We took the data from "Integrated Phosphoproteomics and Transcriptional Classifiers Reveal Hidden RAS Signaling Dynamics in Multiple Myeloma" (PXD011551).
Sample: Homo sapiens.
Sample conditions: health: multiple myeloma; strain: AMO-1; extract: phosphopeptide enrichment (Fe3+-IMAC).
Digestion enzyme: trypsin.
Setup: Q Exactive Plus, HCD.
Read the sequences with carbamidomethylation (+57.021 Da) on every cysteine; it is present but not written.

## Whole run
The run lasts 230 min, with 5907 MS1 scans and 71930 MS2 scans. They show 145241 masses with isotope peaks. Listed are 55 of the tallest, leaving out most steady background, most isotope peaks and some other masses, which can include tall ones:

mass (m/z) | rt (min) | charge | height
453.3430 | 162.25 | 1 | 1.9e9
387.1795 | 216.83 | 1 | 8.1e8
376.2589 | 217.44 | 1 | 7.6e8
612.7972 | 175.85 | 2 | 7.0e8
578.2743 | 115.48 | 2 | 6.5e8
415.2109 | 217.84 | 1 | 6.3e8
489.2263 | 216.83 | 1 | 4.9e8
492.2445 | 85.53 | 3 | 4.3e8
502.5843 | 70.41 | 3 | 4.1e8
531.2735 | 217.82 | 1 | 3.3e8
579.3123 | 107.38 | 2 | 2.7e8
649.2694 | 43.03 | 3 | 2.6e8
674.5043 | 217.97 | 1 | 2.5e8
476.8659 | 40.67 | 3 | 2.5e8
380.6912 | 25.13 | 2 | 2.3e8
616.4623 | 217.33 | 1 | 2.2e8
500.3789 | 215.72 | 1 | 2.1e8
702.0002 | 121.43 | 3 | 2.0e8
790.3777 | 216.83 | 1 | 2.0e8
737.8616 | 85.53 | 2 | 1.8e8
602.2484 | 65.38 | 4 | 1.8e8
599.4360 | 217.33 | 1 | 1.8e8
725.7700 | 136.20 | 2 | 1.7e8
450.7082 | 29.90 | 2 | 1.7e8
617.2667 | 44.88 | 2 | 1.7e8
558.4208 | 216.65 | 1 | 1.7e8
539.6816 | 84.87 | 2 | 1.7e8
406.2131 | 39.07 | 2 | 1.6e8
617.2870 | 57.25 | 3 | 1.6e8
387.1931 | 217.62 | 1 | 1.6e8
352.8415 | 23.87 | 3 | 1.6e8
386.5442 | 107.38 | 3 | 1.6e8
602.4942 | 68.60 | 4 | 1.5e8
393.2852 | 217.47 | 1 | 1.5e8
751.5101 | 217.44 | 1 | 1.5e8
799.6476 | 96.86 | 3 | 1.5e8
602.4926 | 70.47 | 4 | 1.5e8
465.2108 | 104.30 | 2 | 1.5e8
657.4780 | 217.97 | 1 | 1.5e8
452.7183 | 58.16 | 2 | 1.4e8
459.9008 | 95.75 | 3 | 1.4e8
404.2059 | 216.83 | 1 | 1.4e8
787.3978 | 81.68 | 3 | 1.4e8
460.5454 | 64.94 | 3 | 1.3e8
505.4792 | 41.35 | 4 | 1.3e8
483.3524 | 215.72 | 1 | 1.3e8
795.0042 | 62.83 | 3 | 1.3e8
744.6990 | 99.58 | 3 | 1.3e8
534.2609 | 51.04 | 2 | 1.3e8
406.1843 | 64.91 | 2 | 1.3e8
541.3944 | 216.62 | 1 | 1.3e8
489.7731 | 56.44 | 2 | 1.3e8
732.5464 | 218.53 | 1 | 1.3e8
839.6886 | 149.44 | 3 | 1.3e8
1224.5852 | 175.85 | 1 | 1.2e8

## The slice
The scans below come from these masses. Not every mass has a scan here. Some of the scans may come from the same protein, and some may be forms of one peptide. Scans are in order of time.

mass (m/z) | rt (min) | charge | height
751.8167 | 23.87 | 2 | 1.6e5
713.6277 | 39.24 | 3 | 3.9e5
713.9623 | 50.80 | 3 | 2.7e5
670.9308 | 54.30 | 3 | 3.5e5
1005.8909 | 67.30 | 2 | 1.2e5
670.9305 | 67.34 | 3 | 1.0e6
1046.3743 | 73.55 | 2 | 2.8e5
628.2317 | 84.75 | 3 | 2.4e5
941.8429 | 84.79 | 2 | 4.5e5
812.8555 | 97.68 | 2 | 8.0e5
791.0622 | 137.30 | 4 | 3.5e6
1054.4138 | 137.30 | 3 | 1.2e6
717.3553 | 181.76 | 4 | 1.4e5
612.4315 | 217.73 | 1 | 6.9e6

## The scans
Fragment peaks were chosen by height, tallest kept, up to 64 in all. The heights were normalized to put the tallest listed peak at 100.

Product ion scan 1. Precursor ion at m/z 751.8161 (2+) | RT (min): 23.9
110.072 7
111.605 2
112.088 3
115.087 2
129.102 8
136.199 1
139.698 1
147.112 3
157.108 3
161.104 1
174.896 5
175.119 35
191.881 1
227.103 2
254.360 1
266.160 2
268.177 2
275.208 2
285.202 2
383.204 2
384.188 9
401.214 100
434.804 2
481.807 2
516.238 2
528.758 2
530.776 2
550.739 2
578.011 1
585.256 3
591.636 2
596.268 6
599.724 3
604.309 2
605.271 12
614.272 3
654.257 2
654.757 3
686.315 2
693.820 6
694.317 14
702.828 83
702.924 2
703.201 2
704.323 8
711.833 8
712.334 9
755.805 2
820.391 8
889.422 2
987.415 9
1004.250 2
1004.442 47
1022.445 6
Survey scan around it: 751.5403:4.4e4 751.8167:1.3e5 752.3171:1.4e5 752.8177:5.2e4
Interpretation: RKYQEDS[Phospho]DPER
Chance of being right: 0.98
Source protein: RNA demethylase ALKBH5 (ALKBH5, Q6P6C2)
Ion assignments:
110.072 7 ?
111.605 2 ?
112.088 3 imm. R-NH3
115.087 2 ?
129.102 8 ?
136.199 1 ?
139.698 1 ?
147.112 3 ?
157.108 3 y1-H2O
161.104 1 ?
174.896 5 ?
175.119 35 y1
191.881 1 ?
227.103 2 internal PE
254.360 1 ?
266.160 2 ?
268.177 2 b2-NH3
275.208 2 ?
285.202 2 b2
383.204 2 y3-H2O
384.188 9 y3-NH3
401.214 100 y3
434.804 2 ?
481.807 2 ?
516.238 2 y4
528.758 2 ?
530.776 2 ?
550.739 2 ?
578.011 1 ?
585.256 3 y5-H3PO4
591.636 2 ?
596.268 6 ?
599.724 3 ?
604.309 2 ?
605.271 12 ?
614.272 3 ?
654.257 2 ?
654.757 3 ?
686.315 2 ?
693.820 6 ?
694.317 14 ?
702.828 83 p-H3PO4++
702.924 2 ?
703.201 2 ?
704.323 8 ?
711.833 8 ?
712.334 9 ?
755.805 2 ?
820.391 8 b6
889.422 2 ?
987.415 9 ?
1004.250 2 ?
1004.442 47 b8-H3PO4
1022.445 6 ?

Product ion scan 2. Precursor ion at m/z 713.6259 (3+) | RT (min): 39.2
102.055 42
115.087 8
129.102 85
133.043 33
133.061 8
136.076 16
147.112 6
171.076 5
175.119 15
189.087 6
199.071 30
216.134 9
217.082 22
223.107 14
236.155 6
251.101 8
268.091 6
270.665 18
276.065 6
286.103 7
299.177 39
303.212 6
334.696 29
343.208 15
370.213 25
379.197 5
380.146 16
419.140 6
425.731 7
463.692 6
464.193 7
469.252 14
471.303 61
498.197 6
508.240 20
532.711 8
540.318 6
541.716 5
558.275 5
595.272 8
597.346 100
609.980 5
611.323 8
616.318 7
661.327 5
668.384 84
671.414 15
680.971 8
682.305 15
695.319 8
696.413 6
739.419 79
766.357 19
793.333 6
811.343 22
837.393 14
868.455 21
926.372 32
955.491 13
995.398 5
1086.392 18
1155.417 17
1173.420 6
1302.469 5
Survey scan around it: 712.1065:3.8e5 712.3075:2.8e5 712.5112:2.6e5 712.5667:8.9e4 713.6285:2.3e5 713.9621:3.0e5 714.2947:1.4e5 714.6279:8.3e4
Interpretation: KSYESSEDCSEAAGS[Phospho]PARK
Chance of being right: 0.99
Source protein: RNA demethylase ALKBH5 (ALKBH5, Q6P6C2)
Ion assignments:
102.055 42 imm. E
115.087 8 ?
129.102 85 y1-H2O
133.043 33 imm. C(cam)
133.061 8 ?
136.076 16 imm. Y
147.112 6 y1
171.076 5 ?
175.119 15 ?
189.087 6 internal ES-CO
199.071 30 internal ES-H2O
216.134 9 b2
217.082 22 internal ES
223.107 14 internal SY-CO
236.155 6 y4++
251.101 8 internal SY
268.091 6 ?
270.665 18 y5-H3PO4++
276.065 6 internal DC
286.103 7 ?
299.177 39 y6-H3PO4++
303.212 6 y2
334.696 29 y7-H3PO4++
343.208 15 ?
370.213 25 y8-H3PO4++
379.197 5 b3
380.146 16 internal SYE
419.140 6 internal SSED
425.731 7 ?
463.692 6 b8++
464.193 7 b8++ M+1
469.252 14 ?
471.303 61 y4
498.197 6 ?
508.240 20 b4
532.711 8 ?
540.318 6 y5-H3PO4
541.716 5 ?
558.275 5 y11-H3PO4++
595.272 8 b5
597.346 100 y6-H3PO4
609.980 5 ?
611.323 8 ?
616.318 7 ?
661.327 5 ?
668.384 84 y7-H3PO4
671.414 15 ?
680.971 8 p-H3PO4+++
682.305 15 b6
695.319 8 y6
696.413 6 ?
739.419 79 y8-H3PO4
766.357 19 y7
793.333 6 b7-H2O
811.343 22 b7
837.393 14 y8
868.455 21 y9-H3PO4
926.372 32 b8
955.491 13 y10-H3PO4
995.398 5 ?
1086.392 18 b9
1155.417 17 b10-H2O
1173.420 6 b10
1302.469 5 b11

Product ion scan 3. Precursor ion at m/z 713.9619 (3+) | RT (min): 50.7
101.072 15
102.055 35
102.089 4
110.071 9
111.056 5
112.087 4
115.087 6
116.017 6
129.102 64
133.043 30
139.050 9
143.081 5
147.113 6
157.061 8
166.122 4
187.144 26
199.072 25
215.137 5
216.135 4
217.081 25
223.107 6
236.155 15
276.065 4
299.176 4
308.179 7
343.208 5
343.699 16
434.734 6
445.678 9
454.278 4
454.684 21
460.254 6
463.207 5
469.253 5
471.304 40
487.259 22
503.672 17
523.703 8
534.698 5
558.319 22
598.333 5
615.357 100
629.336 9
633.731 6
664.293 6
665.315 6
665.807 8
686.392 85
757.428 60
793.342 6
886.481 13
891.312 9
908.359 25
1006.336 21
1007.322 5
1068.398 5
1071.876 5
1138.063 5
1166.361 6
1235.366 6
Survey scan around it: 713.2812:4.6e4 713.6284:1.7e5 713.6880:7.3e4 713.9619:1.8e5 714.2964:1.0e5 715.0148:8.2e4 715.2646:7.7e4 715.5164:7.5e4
Interpretation: KSYES[Phospho]SEDCSEAAGSPARK as its M+1 isotope
Chance of being right: 0.45
Lower-ranked matches: KSYESS[Phospho]EDCSEAAGSPARK as its M+1 isotope, probability 0.40; KS[Phospho]YESSEDCSEAAGSPARK as its M+1 isotope, probability 0.10
Source protein: RNA demethylase ALKBH5 (ALKBH5, Q6P6C2)
Ion assignments for the first candidate:
101.072 15 ?
102.055 35 imm. E
102.089 4 ?
110.071 9 ?
111.056 5 ?
112.087 4 imm. R-NH3
115.087 6 internal AA-CO
116.017 6 ?
129.102 64 y1-H2O
133.043 30 imm. C(cam)
139.050 9 ?
143.081 5 internal AA
147.113 6 y1
157.061 8 ?
166.122 4 ?
187.144 26 ?
199.072 25 internal SE-H2O
215.137 5 ?
216.135 4 b2
217.081 25 internal SE
223.107 6 ?
236.155 15 y4++
276.065 4 internal DC
299.176 4 y6-H2O++
308.179 7 y6++
343.208 5 ?
343.699 16 y7++
434.734 6 y9-H2O++
445.678 9 ?
454.278 4 y4-NH3
454.684 21 b8-H3PO4++
460.254 6 ?
463.207 5 ?
469.253 5 ?
471.304 40 y4
487.259 22 y10++
503.672 17 b8++
523.703 8 ?
534.698 5 b9-H3PO4++
558.319 22 ?
598.333 5 y6-NH3
615.357 100 y6
629.336 9 ?
633.731 6 ?
664.293 6 b6-H3PO4
665.315 6 ?
665.807 8 ?
686.392 85 y7
757.428 60 y8
793.342 6 b7-H3PO4
886.481 13 y9
891.312 9 b7
908.359 25 b8-H3PO4
1006.336 21 b8
1007.322 5 ?
1068.398 5 b9-H3PO4
1071.876 5 ?
1138.063 5 ?
1166.361 6 b9
1235.366 6 ?

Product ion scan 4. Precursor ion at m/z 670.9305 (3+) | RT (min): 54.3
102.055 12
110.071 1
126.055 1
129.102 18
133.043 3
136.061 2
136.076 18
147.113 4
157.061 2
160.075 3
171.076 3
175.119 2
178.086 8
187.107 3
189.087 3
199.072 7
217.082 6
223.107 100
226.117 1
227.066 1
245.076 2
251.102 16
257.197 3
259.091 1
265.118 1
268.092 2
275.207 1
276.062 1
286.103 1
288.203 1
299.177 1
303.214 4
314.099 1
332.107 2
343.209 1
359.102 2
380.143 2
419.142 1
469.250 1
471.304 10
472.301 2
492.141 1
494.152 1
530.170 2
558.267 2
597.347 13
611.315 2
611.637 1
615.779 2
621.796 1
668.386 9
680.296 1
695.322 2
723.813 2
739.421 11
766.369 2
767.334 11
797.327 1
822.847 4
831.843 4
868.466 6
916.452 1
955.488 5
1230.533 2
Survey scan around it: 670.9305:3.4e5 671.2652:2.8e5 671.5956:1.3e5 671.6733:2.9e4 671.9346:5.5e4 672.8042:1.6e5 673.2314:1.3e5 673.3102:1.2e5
Against scan 2, the neutral mass is about 128.09 Da lighter. Recurring here: scan 2's y1, y2, y4, y6 and y7.
Interpretation: SYESSEDCSEAAGS[Phospho]PARK
Chance of being right: 0.99
Source protein: RNA demethylase ALKBH5 (ALKBH5, Q6P6C2)
Ion assignments:
102.055 12 imm. E
110.071 1 ?
126.055 1 ?
129.102 18 y1-H2O
133.043 3 imm. C(cam)
136.061 2 ?
136.076 18 imm. Y
147.113 4 y1
157.061 2 ?
160.075 3 ?
171.076 3 ?
175.119 2 ?
178.086 8 ?
187.107 3 ?
189.087 3 internal ES-CO
199.072 7 internal ES-H2O
217.082 6 internal ES
223.107 100 a2
226.117 1 ?
227.066 1 internal ED-H2O
245.076 2 internal ED
251.102 16 b2
257.197 3 ?
259.091 1 ?
265.118 1 ?
268.092 2 ?
275.207 1 ?
276.062 1 internal DC
286.103 1 ?
288.203 1 ?
299.177 1 y6-H3PO4++
303.214 4 y2
314.099 1 internal SED-H2O
332.107 2 internal SED
343.209 1 ?
359.102 2 ?
380.143 2 b3
419.142 1 internal SSED
469.250 1 ?
471.304 10 y4
472.301 2 ?
492.141 1 internal SEDC
494.152 1 ?
530.170 2 ?
558.267 2 y11-H3PO4++
597.347 13 y6-H3PO4
611.315 2 ?
611.637 1 ?
615.779 2 y12-H3PO4++
621.796 1 ?
668.386 9 y7-H3PO4
680.296 1 y13-H3PO4++
695.322 2 y6
723.813 2 y14-H3PO4++
739.421 11 y8-H3PO4
766.369 2 y7
767.334 11 y15-H3PO4++
797.327 1 ?
822.847 4 ?
831.843 4 y16-H3PO4++
868.466 6 y9-H3PO4
916.452 1 ?
955.488 5 y10-H3PO4
1230.533 2 y12-H3PO4

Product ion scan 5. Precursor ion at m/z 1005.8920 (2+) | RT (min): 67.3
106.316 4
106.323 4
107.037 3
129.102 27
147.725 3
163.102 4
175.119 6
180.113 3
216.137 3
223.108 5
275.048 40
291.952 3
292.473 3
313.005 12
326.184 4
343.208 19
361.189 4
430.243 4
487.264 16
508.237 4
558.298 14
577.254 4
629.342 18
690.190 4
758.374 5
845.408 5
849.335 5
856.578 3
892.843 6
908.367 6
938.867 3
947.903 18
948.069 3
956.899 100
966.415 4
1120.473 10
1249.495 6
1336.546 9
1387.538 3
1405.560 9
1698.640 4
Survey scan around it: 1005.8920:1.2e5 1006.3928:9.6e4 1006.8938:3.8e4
Relative to scan 2, this peptide measures about 128.09 Da lighter. The peaks in common include scan 2's b2 and b4. Shifted by that mass: scan 2's y2 to 175.119 (y1 here), y4 to 343.208 (y3 here).
Interpretation: KSYES[Phospho]SEDCSEAAGSPAR
Chance of being right: 0.95
Source protein: RNA demethylase ALKBH5 (ALKBH5, Q6P6C2)
Ion assignments:
106.316 4 ?
106.323 4 ?
107.037 3 ?
129.102 27 ?
147.725 3 ?
163.102 4 ?
175.119 6 y1
180.113 3 ?
216.137 3 b2
223.108 5 ?
275.048 40 ?
291.952 3 ?
292.473 3 ?
313.005 12 ?
326.184 4 y3-NH3
343.208 19 y3
361.189 4 b3-H2O
430.243 4 y4
487.264 16 y5
508.237 4 b4
558.298 14 y6
577.254 4 b5-H3PO4
629.342 18 y7
690.190 4 ?
758.374 5 y8
845.408 5 y9
849.335 5 y16-H3PO4++
856.578 3 ?
892.843 6 y17-H3PO4++
908.367 6 b8-H3PO4
938.867 3 ?
947.903 18 ?
948.069 3 ?
956.899 100 p-H3PO4++
966.415 4 ?
1120.473 10 y11
1249.495 6 y12
1336.546 9 y13
1387.538 3 ?
1405.560 9 y14-H3PO4
1698.640 4 ?

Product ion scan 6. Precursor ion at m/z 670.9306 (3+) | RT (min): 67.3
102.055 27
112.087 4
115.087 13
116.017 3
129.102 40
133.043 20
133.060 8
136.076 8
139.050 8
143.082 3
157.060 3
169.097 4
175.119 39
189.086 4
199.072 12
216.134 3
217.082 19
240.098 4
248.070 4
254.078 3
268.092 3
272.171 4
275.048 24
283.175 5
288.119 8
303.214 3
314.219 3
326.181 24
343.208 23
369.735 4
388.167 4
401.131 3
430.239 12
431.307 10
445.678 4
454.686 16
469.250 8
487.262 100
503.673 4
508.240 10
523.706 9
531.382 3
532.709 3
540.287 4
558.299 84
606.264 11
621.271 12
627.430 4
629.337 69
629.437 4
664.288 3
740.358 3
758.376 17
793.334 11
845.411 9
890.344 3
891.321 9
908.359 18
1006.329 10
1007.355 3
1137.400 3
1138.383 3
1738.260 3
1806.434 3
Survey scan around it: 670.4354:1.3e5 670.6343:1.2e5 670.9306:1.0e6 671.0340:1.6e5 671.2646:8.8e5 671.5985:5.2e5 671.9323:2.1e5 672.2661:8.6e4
Same neutral mass as scan 5, at another charge and at about the same time. The peaks in common include that scan's y1, y3, y4, y5, y6, y7, y8 and y9.
Interpretation: KSYES[Phospho]SEDCSEAAGSPAR
Chance of being right: 0.70
Lower-ranked matches: KSYESS[Phospho]EDCSEAAGSPAR, probability 0.30
Source protein: RNA demethylase ALKBH5 (ALKBH5, Q6P6C2)
Ion assignments for the first candidate:
102.055 27 imm. E
112.087 4 imm. R-NH3
115.087 13 internal AA-CO
116.017 3 ?
129.102 40 ?
133.043 20 imm. C(cam)
133.060 8 ?
136.076 8 imm. Y
139.050 8 ?
143.082 3 internal AA
157.060 3 ?
169.097 4 internal PA
175.119 39 y1
189.086 4 internal SE-CO
199.072 12 internal SE-H2O
216.134 3 b2
217.082 19 internal SE
240.098 4 ?
248.070 4 internal CS
254.078 3 ?
268.092 3 ?
272.171 4 ?
275.048 24 ?
283.175 5 ?
288.119 8 internal SEA
303.214 3 ?
314.219 3 ?
326.181 24 y3-NH3
343.208 23 y3
369.735 4 ?
388.167 4 ?
401.131 3 ?
430.239 12 y4
431.307 10 ?
445.678 4 ?
454.686 16 b8-H3PO4++
469.250 8 y5-H2O
487.262 100 y5
503.673 4 b8++
508.240 10 b4
523.706 9 ?
531.382 3 ?
532.709 3 ?
540.287 4 y6-H2O
558.299 84 y6
606.264 11 ?
621.271 12 ?
627.430 4 ?
629.337 69 y7
629.437 4 ?
664.288 3 b6-H3PO4
740.358 3 ?
758.376 17 y8
793.334 11 b7-H3PO4
845.411 9 y9
890.344 3 ?
891.321 9 ?
908.359 18 b8-H3PO4
1006.329 10 ?
1007.355 3 ?
1137.400 3 ?
1138.383 3 ?
1738.260 3 ?
1806.434 3 ?

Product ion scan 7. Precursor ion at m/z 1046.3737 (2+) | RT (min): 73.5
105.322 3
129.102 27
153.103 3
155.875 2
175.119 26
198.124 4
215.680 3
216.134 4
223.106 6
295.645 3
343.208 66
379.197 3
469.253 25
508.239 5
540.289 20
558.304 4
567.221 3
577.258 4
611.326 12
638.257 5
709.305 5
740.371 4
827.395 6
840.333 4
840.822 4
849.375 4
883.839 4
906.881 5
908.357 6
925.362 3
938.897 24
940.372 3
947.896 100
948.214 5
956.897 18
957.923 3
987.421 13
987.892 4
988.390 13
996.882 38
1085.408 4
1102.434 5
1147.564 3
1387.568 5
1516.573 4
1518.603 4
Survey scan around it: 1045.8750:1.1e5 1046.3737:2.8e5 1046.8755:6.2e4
Interpretation: KSYES[Phospho]SEDCSEAAGS[Phospho]PAR as its M+1 isotope
Chance of being right: 0.60
Lower-ranked matches: KSYESS[Phospho]EDCSEAAGS[Phospho]PAR as its M+1 isotope, probability 0.40
Source protein: RNA demethylase ALKBH5 (ALKBH5, Q6P6C2)
Ion assignments for the first candidate:
105.322 3 ?
129.102 27 ?
153.103 3 ?
155.875 2 ?
175.119 26 y1
198.124 4 b2-H2O
215.680 3 ?
216.134 4 b2
223.106 6 ?
295.645 3 ?
343.208 66 y3
379.197 3 b3
469.253 25 y5-H3PO4
508.239 5 b4
540.289 20 y6-H3PO4
558.304 4 ?
567.221 3 y5
577.258 4 b5-H3PO4
611.326 12 y7-H3PO4
638.257 5 y6
709.305 5 y7
740.371 4 y8-H3PO4
827.395 6 y9-H3PO4
840.333 4 ?
840.822 4 ?
849.375 4 ?
883.839 4 ?
906.881 5 ?
908.357 6 b8-H3PO4
925.362 3 ?
938.897 24 ?
940.372 3 ?
947.896 100 ?
948.214 5 ?
956.897 18 ?
957.923 3 ?
987.421 13 y10-H3PO4
987.892 4 ?
988.390 13 ?
996.882 38 p-H3PO4++
1085.408 4 y10
1102.434 5 ?
1147.564 3 ?
1387.568 5 ?
1516.573 4 ?
1518.603 4 ?

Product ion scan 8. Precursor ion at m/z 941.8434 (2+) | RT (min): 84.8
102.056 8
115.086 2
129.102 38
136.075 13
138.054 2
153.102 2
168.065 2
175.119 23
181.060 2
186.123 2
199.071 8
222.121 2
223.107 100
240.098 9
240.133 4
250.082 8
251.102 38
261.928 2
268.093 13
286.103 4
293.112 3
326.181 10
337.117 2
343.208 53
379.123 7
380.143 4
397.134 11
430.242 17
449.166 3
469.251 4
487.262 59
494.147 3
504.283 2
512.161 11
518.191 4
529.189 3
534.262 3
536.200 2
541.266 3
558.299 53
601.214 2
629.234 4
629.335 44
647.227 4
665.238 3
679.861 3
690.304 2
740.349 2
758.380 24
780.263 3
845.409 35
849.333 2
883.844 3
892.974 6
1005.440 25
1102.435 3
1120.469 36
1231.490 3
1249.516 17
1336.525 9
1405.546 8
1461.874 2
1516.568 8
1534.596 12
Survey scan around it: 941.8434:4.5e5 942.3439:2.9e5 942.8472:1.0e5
Against scan 5, this peptide measures about 128.10 Da lighter. The peaks in common include scan 5's y4, y5, y6, y7, y8, y9, y11 and y12. Moved by the same mass: that scan's b4 to 380.143 (b3 here).
Interpretation: SYES[Phospho]SEDCSEAAGSPAR
Chance of being right: 0.95
Lower-ranked matches: SYESS[Phospho]EDCSEAAGSPAR, probability 0.05
Source protein: RNA demethylase ALKBH5 (ALKBH5, Q6P6C2)
Ion assignments for the first candidate:
102.056 8 imm. E
115.086 2 ?
129.102 38 ?
136.075 13 imm. Y
138.054 2 ?
153.102 2 ?
168.065 2 ?
175.119 23 y1
181.060 2 ?
186.123 2 ?
199.071 8 ?
222.121 2 ?
223.107 100 a2
240.098 9 ?
240.133 4 ?
250.082 8 ?
251.102 38 b2
261.928 2 ?
268.093 13 ?
286.103 4 ?
293.112 3 internal YE
326.181 10 y3-NH3
337.117 2 ?
343.208 53 y3
379.123 7 ?
380.143 4 b3
397.134 11 ?
430.242 17 y4
449.166 3 b4-H3PO4
469.251 4 y5-H2O
487.262 59 y5
494.147 3 ?
504.283 2 ?
512.161 11 ?
518.191 4 ?
529.189 3 ?
534.262 3 ?
536.200 2 b5-H3PO4
541.266 3 y6-NH3
558.299 53 y6
601.214 2 ?
629.234 4 ?
629.335 44 y7
647.227 4 ?
665.238 3 b6-H3PO4
679.861 3 ?
690.304 2 ?
740.349 2 ?
758.380 24 y8
780.263 3 b7-H3PO4
845.409 35 y9
849.333 2 y16-H3PO4++
883.844 3 ?
892.974 6 ?
1005.440 25 y10
1102.435 3 ?
1120.469 36 y11
1231.490 3 y12-H2O
1249.516 17 y12
1336.525 9 ?
1405.546 8 ?
1461.874 2 ?
1516.568 8 ?
1534.596 12 y15-H3PO4

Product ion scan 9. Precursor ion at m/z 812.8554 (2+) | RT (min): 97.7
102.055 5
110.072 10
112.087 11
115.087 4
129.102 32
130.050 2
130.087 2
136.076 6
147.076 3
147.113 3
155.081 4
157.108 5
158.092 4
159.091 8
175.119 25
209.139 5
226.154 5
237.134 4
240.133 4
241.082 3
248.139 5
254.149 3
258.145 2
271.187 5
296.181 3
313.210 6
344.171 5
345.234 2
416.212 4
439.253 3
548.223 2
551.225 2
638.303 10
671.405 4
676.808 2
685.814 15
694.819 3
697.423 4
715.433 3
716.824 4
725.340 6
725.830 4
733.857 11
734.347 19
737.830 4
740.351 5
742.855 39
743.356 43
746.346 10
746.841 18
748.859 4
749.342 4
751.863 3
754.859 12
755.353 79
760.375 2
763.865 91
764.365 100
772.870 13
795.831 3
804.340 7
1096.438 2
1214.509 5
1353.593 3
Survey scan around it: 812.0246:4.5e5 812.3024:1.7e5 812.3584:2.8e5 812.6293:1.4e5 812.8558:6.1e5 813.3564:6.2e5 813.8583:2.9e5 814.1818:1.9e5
Interpretation: RRGSFSS[Phospho]ENYWR
Chance of being right: 0.35
Lower-ranked matches: RRGS[Phospho]FSSENYWR, probability 0.35; RRGSFS[Phospho]SENYWR, probability 0.30
Source protein: RNA demethylase ALKBH5 (ALKBH5, Q6P6C2)
Ion assignments for the first candidate:
102.055 5 imm. E
110.072 10 ?
112.087 11 imm. R-NH3
115.087 4 ?
129.102 32 ?
130.050 2 ?
130.087 2 ?
136.076 6 imm. Y
147.076 3 ?
147.113 3 ?
155.081 4 ?
157.108 5 y1-H2O
158.092 4 y1-NH3
159.091 8 imm. W
175.119 25 y1
209.139 5 ?
226.154 5 ?
237.134 4 ?
240.133 4 ?
241.082 3 ?
248.139 5 ?
254.149 3 ?
258.145 2 ?
271.187 5 ?
296.181 3 b2-NH3
313.210 6 b2
344.171 5 y2-NH3
345.234 2 ?
416.212 4 ?
439.253 3 b4-H2O
548.223 2 ?
551.225 2 b9++
638.303 10 y4
671.405 4 ?
676.808 2 b11-H3PO4++
685.814 15 y11-H3PO4++
694.819 3 ?
697.423 4 ?
715.433 3 ?
716.824 4 ?
725.340 6 ?
725.830 4 ?
733.857 11 ?
734.347 19 ?
737.830 4 ?
740.351 5 ?
742.855 39 ?
743.356 43 ?
746.346 10 ?
746.841 18 ?
748.859 4 ?
749.342 4 y5-H2O
751.863 3 ?
754.859 12 ?
755.353 79 ?
760.375 2 b7-H3PO4
763.865 91 p-H3PO4++
764.365 100 p-H3PO4++ M+1
772.870 13 ?
795.831 3 ?
804.340 7 p-NH3++
1096.438 2 ?
1214.509 5 y10-H3PO4
1353.593 3 ?

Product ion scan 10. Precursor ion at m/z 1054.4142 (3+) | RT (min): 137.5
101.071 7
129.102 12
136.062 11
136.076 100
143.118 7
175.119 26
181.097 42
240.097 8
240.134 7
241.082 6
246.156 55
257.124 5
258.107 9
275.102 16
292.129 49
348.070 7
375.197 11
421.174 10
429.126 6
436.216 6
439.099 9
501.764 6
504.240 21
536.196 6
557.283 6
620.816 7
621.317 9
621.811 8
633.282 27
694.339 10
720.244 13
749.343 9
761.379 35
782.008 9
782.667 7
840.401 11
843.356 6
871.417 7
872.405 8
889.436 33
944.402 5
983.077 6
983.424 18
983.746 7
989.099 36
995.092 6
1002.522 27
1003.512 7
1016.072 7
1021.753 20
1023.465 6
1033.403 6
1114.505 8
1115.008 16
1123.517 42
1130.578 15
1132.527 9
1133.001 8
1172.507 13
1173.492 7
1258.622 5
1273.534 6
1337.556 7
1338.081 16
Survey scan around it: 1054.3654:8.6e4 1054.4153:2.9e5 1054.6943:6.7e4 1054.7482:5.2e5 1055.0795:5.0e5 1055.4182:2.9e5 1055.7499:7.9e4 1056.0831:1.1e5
Interpretation: YQEDS[Phospho]DPERS[Phospho]DYEEQQLQKEEEAR
Chance of being right: 0.98
Source protein: RNA demethylase ALKBH5 (ALKBH5, Q6P6C2)
Ion assignments:
101.071 7 imm. Q
129.102 12 ?
136.062 11 ?
136.076 100 imm. Y
143.118 7 ?
175.119 26 y1
181.097 42 ?
240.097 8 internal QE-H2O
240.134 7 ?
241.082 6 ?
246.156 55 y2
257.124 5 internal QQ
258.107 9 internal QE
275.102 16 b2-NH3
292.129 49 b2
348.070 7 ?
375.197 11 y3
421.174 10 b3
429.126 6 ?
436.216 6 y7-H2O++
439.099 9 ?
501.764 6 y8++
504.240 21 y4
536.196 6 b4
557.283 6 y9-NH3++
620.816 7 y10-H2O++
621.317 9 y10-H2O++ M+1
621.811 8 ?
633.282 27 y5
694.339 10 y11++
720.244 13 b6-H3PO4
749.343 9 ?
761.379 35 y6
782.008 9 ?
782.667 7 ?
840.401 11 y13++
843.356 6 ?
871.417 7 y7-H2O
872.405 8 y7-NH3
889.436 33 y7
944.402 5 ?
983.077 6 ?
983.424 18 ?
983.746 7 ?
989.099 36 ?
995.092 6 ?
1002.522 27 y8
1003.512 7 ?
1016.072 7 ?
1021.753 20 p-H3PO4+++
1023.465 6 ?
1033.403 6 ?
1114.505 8 ?
1115.008 16 ?
1123.517 42 y18-H3PO4++
1130.578 15 y9
1132.527 9 ?
1133.001 8 ?
1172.507 13 y18++
1173.492 7 ?
1258.622 5 ?
1273.534 6 ?
1337.556 7 ?
1338.081 16 ?

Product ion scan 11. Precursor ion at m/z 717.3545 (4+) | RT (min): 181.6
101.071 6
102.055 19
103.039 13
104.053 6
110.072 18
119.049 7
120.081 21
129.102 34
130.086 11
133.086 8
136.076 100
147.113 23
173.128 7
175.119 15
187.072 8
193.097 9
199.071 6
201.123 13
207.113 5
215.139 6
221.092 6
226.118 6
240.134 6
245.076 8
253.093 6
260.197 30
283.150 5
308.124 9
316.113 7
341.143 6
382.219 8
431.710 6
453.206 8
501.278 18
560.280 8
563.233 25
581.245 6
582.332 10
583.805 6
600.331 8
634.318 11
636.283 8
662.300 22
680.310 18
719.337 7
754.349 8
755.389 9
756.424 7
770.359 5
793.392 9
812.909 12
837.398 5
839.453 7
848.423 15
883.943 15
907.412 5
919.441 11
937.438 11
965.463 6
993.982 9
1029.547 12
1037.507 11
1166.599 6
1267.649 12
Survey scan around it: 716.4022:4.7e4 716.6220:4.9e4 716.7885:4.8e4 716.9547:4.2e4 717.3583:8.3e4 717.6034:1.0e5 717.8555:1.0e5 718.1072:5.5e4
Interpretation: RGS[Phospho]VTVLSGYAADEITHCIRPQDIK
Chance of being right: 0.99
Source protein: RNA demethylase ALKBH5 (ALKBH5, Q6P6C2)
Ion assignments:
101.071 6 imm. Q
102.055 19 imm. E
103.039 13 ?
104.053 6 ?
110.072 18 imm. H
119.049 7 ?
120.081 21 ?
129.102 34 y1-H2O
130.086 11 y1-NH3
133.086 8 ?
136.076 100 imm. Y
147.113 23 y1
173.128 7 internal VT-CO
175.119 15 ?
187.072 8 internal AD
193.097 9 internal GY-CO
199.071 6 ?
201.123 13 internal VT
207.113 5 ?
215.139 6 internal IT
221.092 6 internal GY
226.118 6 internal PQ
240.134 6 ?
245.076 8 internal DE
253.093 6 ?
260.197 30 y2
283.150 5 b3-H3PO4
308.124 9 internal SGY
316.113 7 internal ADE
341.143 6 internal PQD
382.219 8 b4-H3PO4
431.710 6 b8-H2O++
453.206 8 ?
501.278 18 ?
560.280 8 ?
563.233 25 b5-H2O
581.245 6 b5
582.332 10 b6-H3PO4
583.805 6 y9++
600.331 8 y5
634.318 11 y10++
636.283 8 ?
662.300 22 b6-H2O
680.310 18 b6
719.337 7 ?
754.349 8 ?
755.389 9 y12++
756.424 7 y6
770.359 5 ?
793.392 9 b7
812.909 12 y13++
837.398 5 ?
839.453 7 b9-H3PO4
848.423 15 y14++
883.943 15 y15++
907.412 5 b24+++
919.441 11 b17++
937.438 11 b9
965.463 6 y16++
993.982 9 y17++
1029.547 12 y8
1037.507 11 y18++
1166.599 6 y9
1267.649 12 y10

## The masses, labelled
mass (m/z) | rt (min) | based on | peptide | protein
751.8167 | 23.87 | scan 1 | RKYQEDS[Phospho]DPER | ALKBH5
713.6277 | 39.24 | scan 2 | KSYESSEDCSEAAGS[Phospho]PARK | ALKBH5
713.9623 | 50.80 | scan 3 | KSYES[Phospho]SEDCSEAAGSPARK as its M+1 isotope (site uncertain) | ALKBH5
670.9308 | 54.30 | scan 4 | SYESSEDCSEAAGS[Phospho]PARK | ALKBH5
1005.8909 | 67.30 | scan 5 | KSYES[Phospho]SEDCSEAAGSPAR | ALKBH5
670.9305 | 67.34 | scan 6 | KSYES[Phospho]SEDCSEAAGSPAR (site uncertain) | ALKBH5
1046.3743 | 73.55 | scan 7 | KSYES[Phospho]SEDCSEAAGS[Phospho]PAR as its M+1 isotope (site uncertain) | ALKBH5
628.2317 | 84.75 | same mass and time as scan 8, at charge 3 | SYES[Phospho]SEDCSEAAGSPAR (site uncertain) | ALKBH5
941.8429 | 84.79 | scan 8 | SYES[Phospho]SEDCSEAAGSPAR (site uncertain) | ALKBH5
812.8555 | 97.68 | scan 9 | RRGSFSS[Phospho]ENYWR (site uncertain) | ALKBH5
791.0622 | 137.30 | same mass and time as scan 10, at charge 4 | YQEDS[Phospho]DPERS[Phospho]DYEEQQLQKEEEAR | ALKBH5
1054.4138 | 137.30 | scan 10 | YQEDS[Phospho]DPERS[Phospho]DYEEQQLQKEEEAR | ALKBH5
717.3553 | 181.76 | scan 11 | RGS[Phospho]VTVLSGYAADEITHCIRPQDIK | ALKBH5
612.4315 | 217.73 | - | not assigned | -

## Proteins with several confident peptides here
- Scans 1, 2, 3, 4, 5, 6, 7, 8, 9, 10 and 11: 8 peptides of RNA demethylase ALKBH5 (ALKBH5, Q6P6C2). These scans cover residues 58-83, 250-274 and 358-388 of its 394 residues.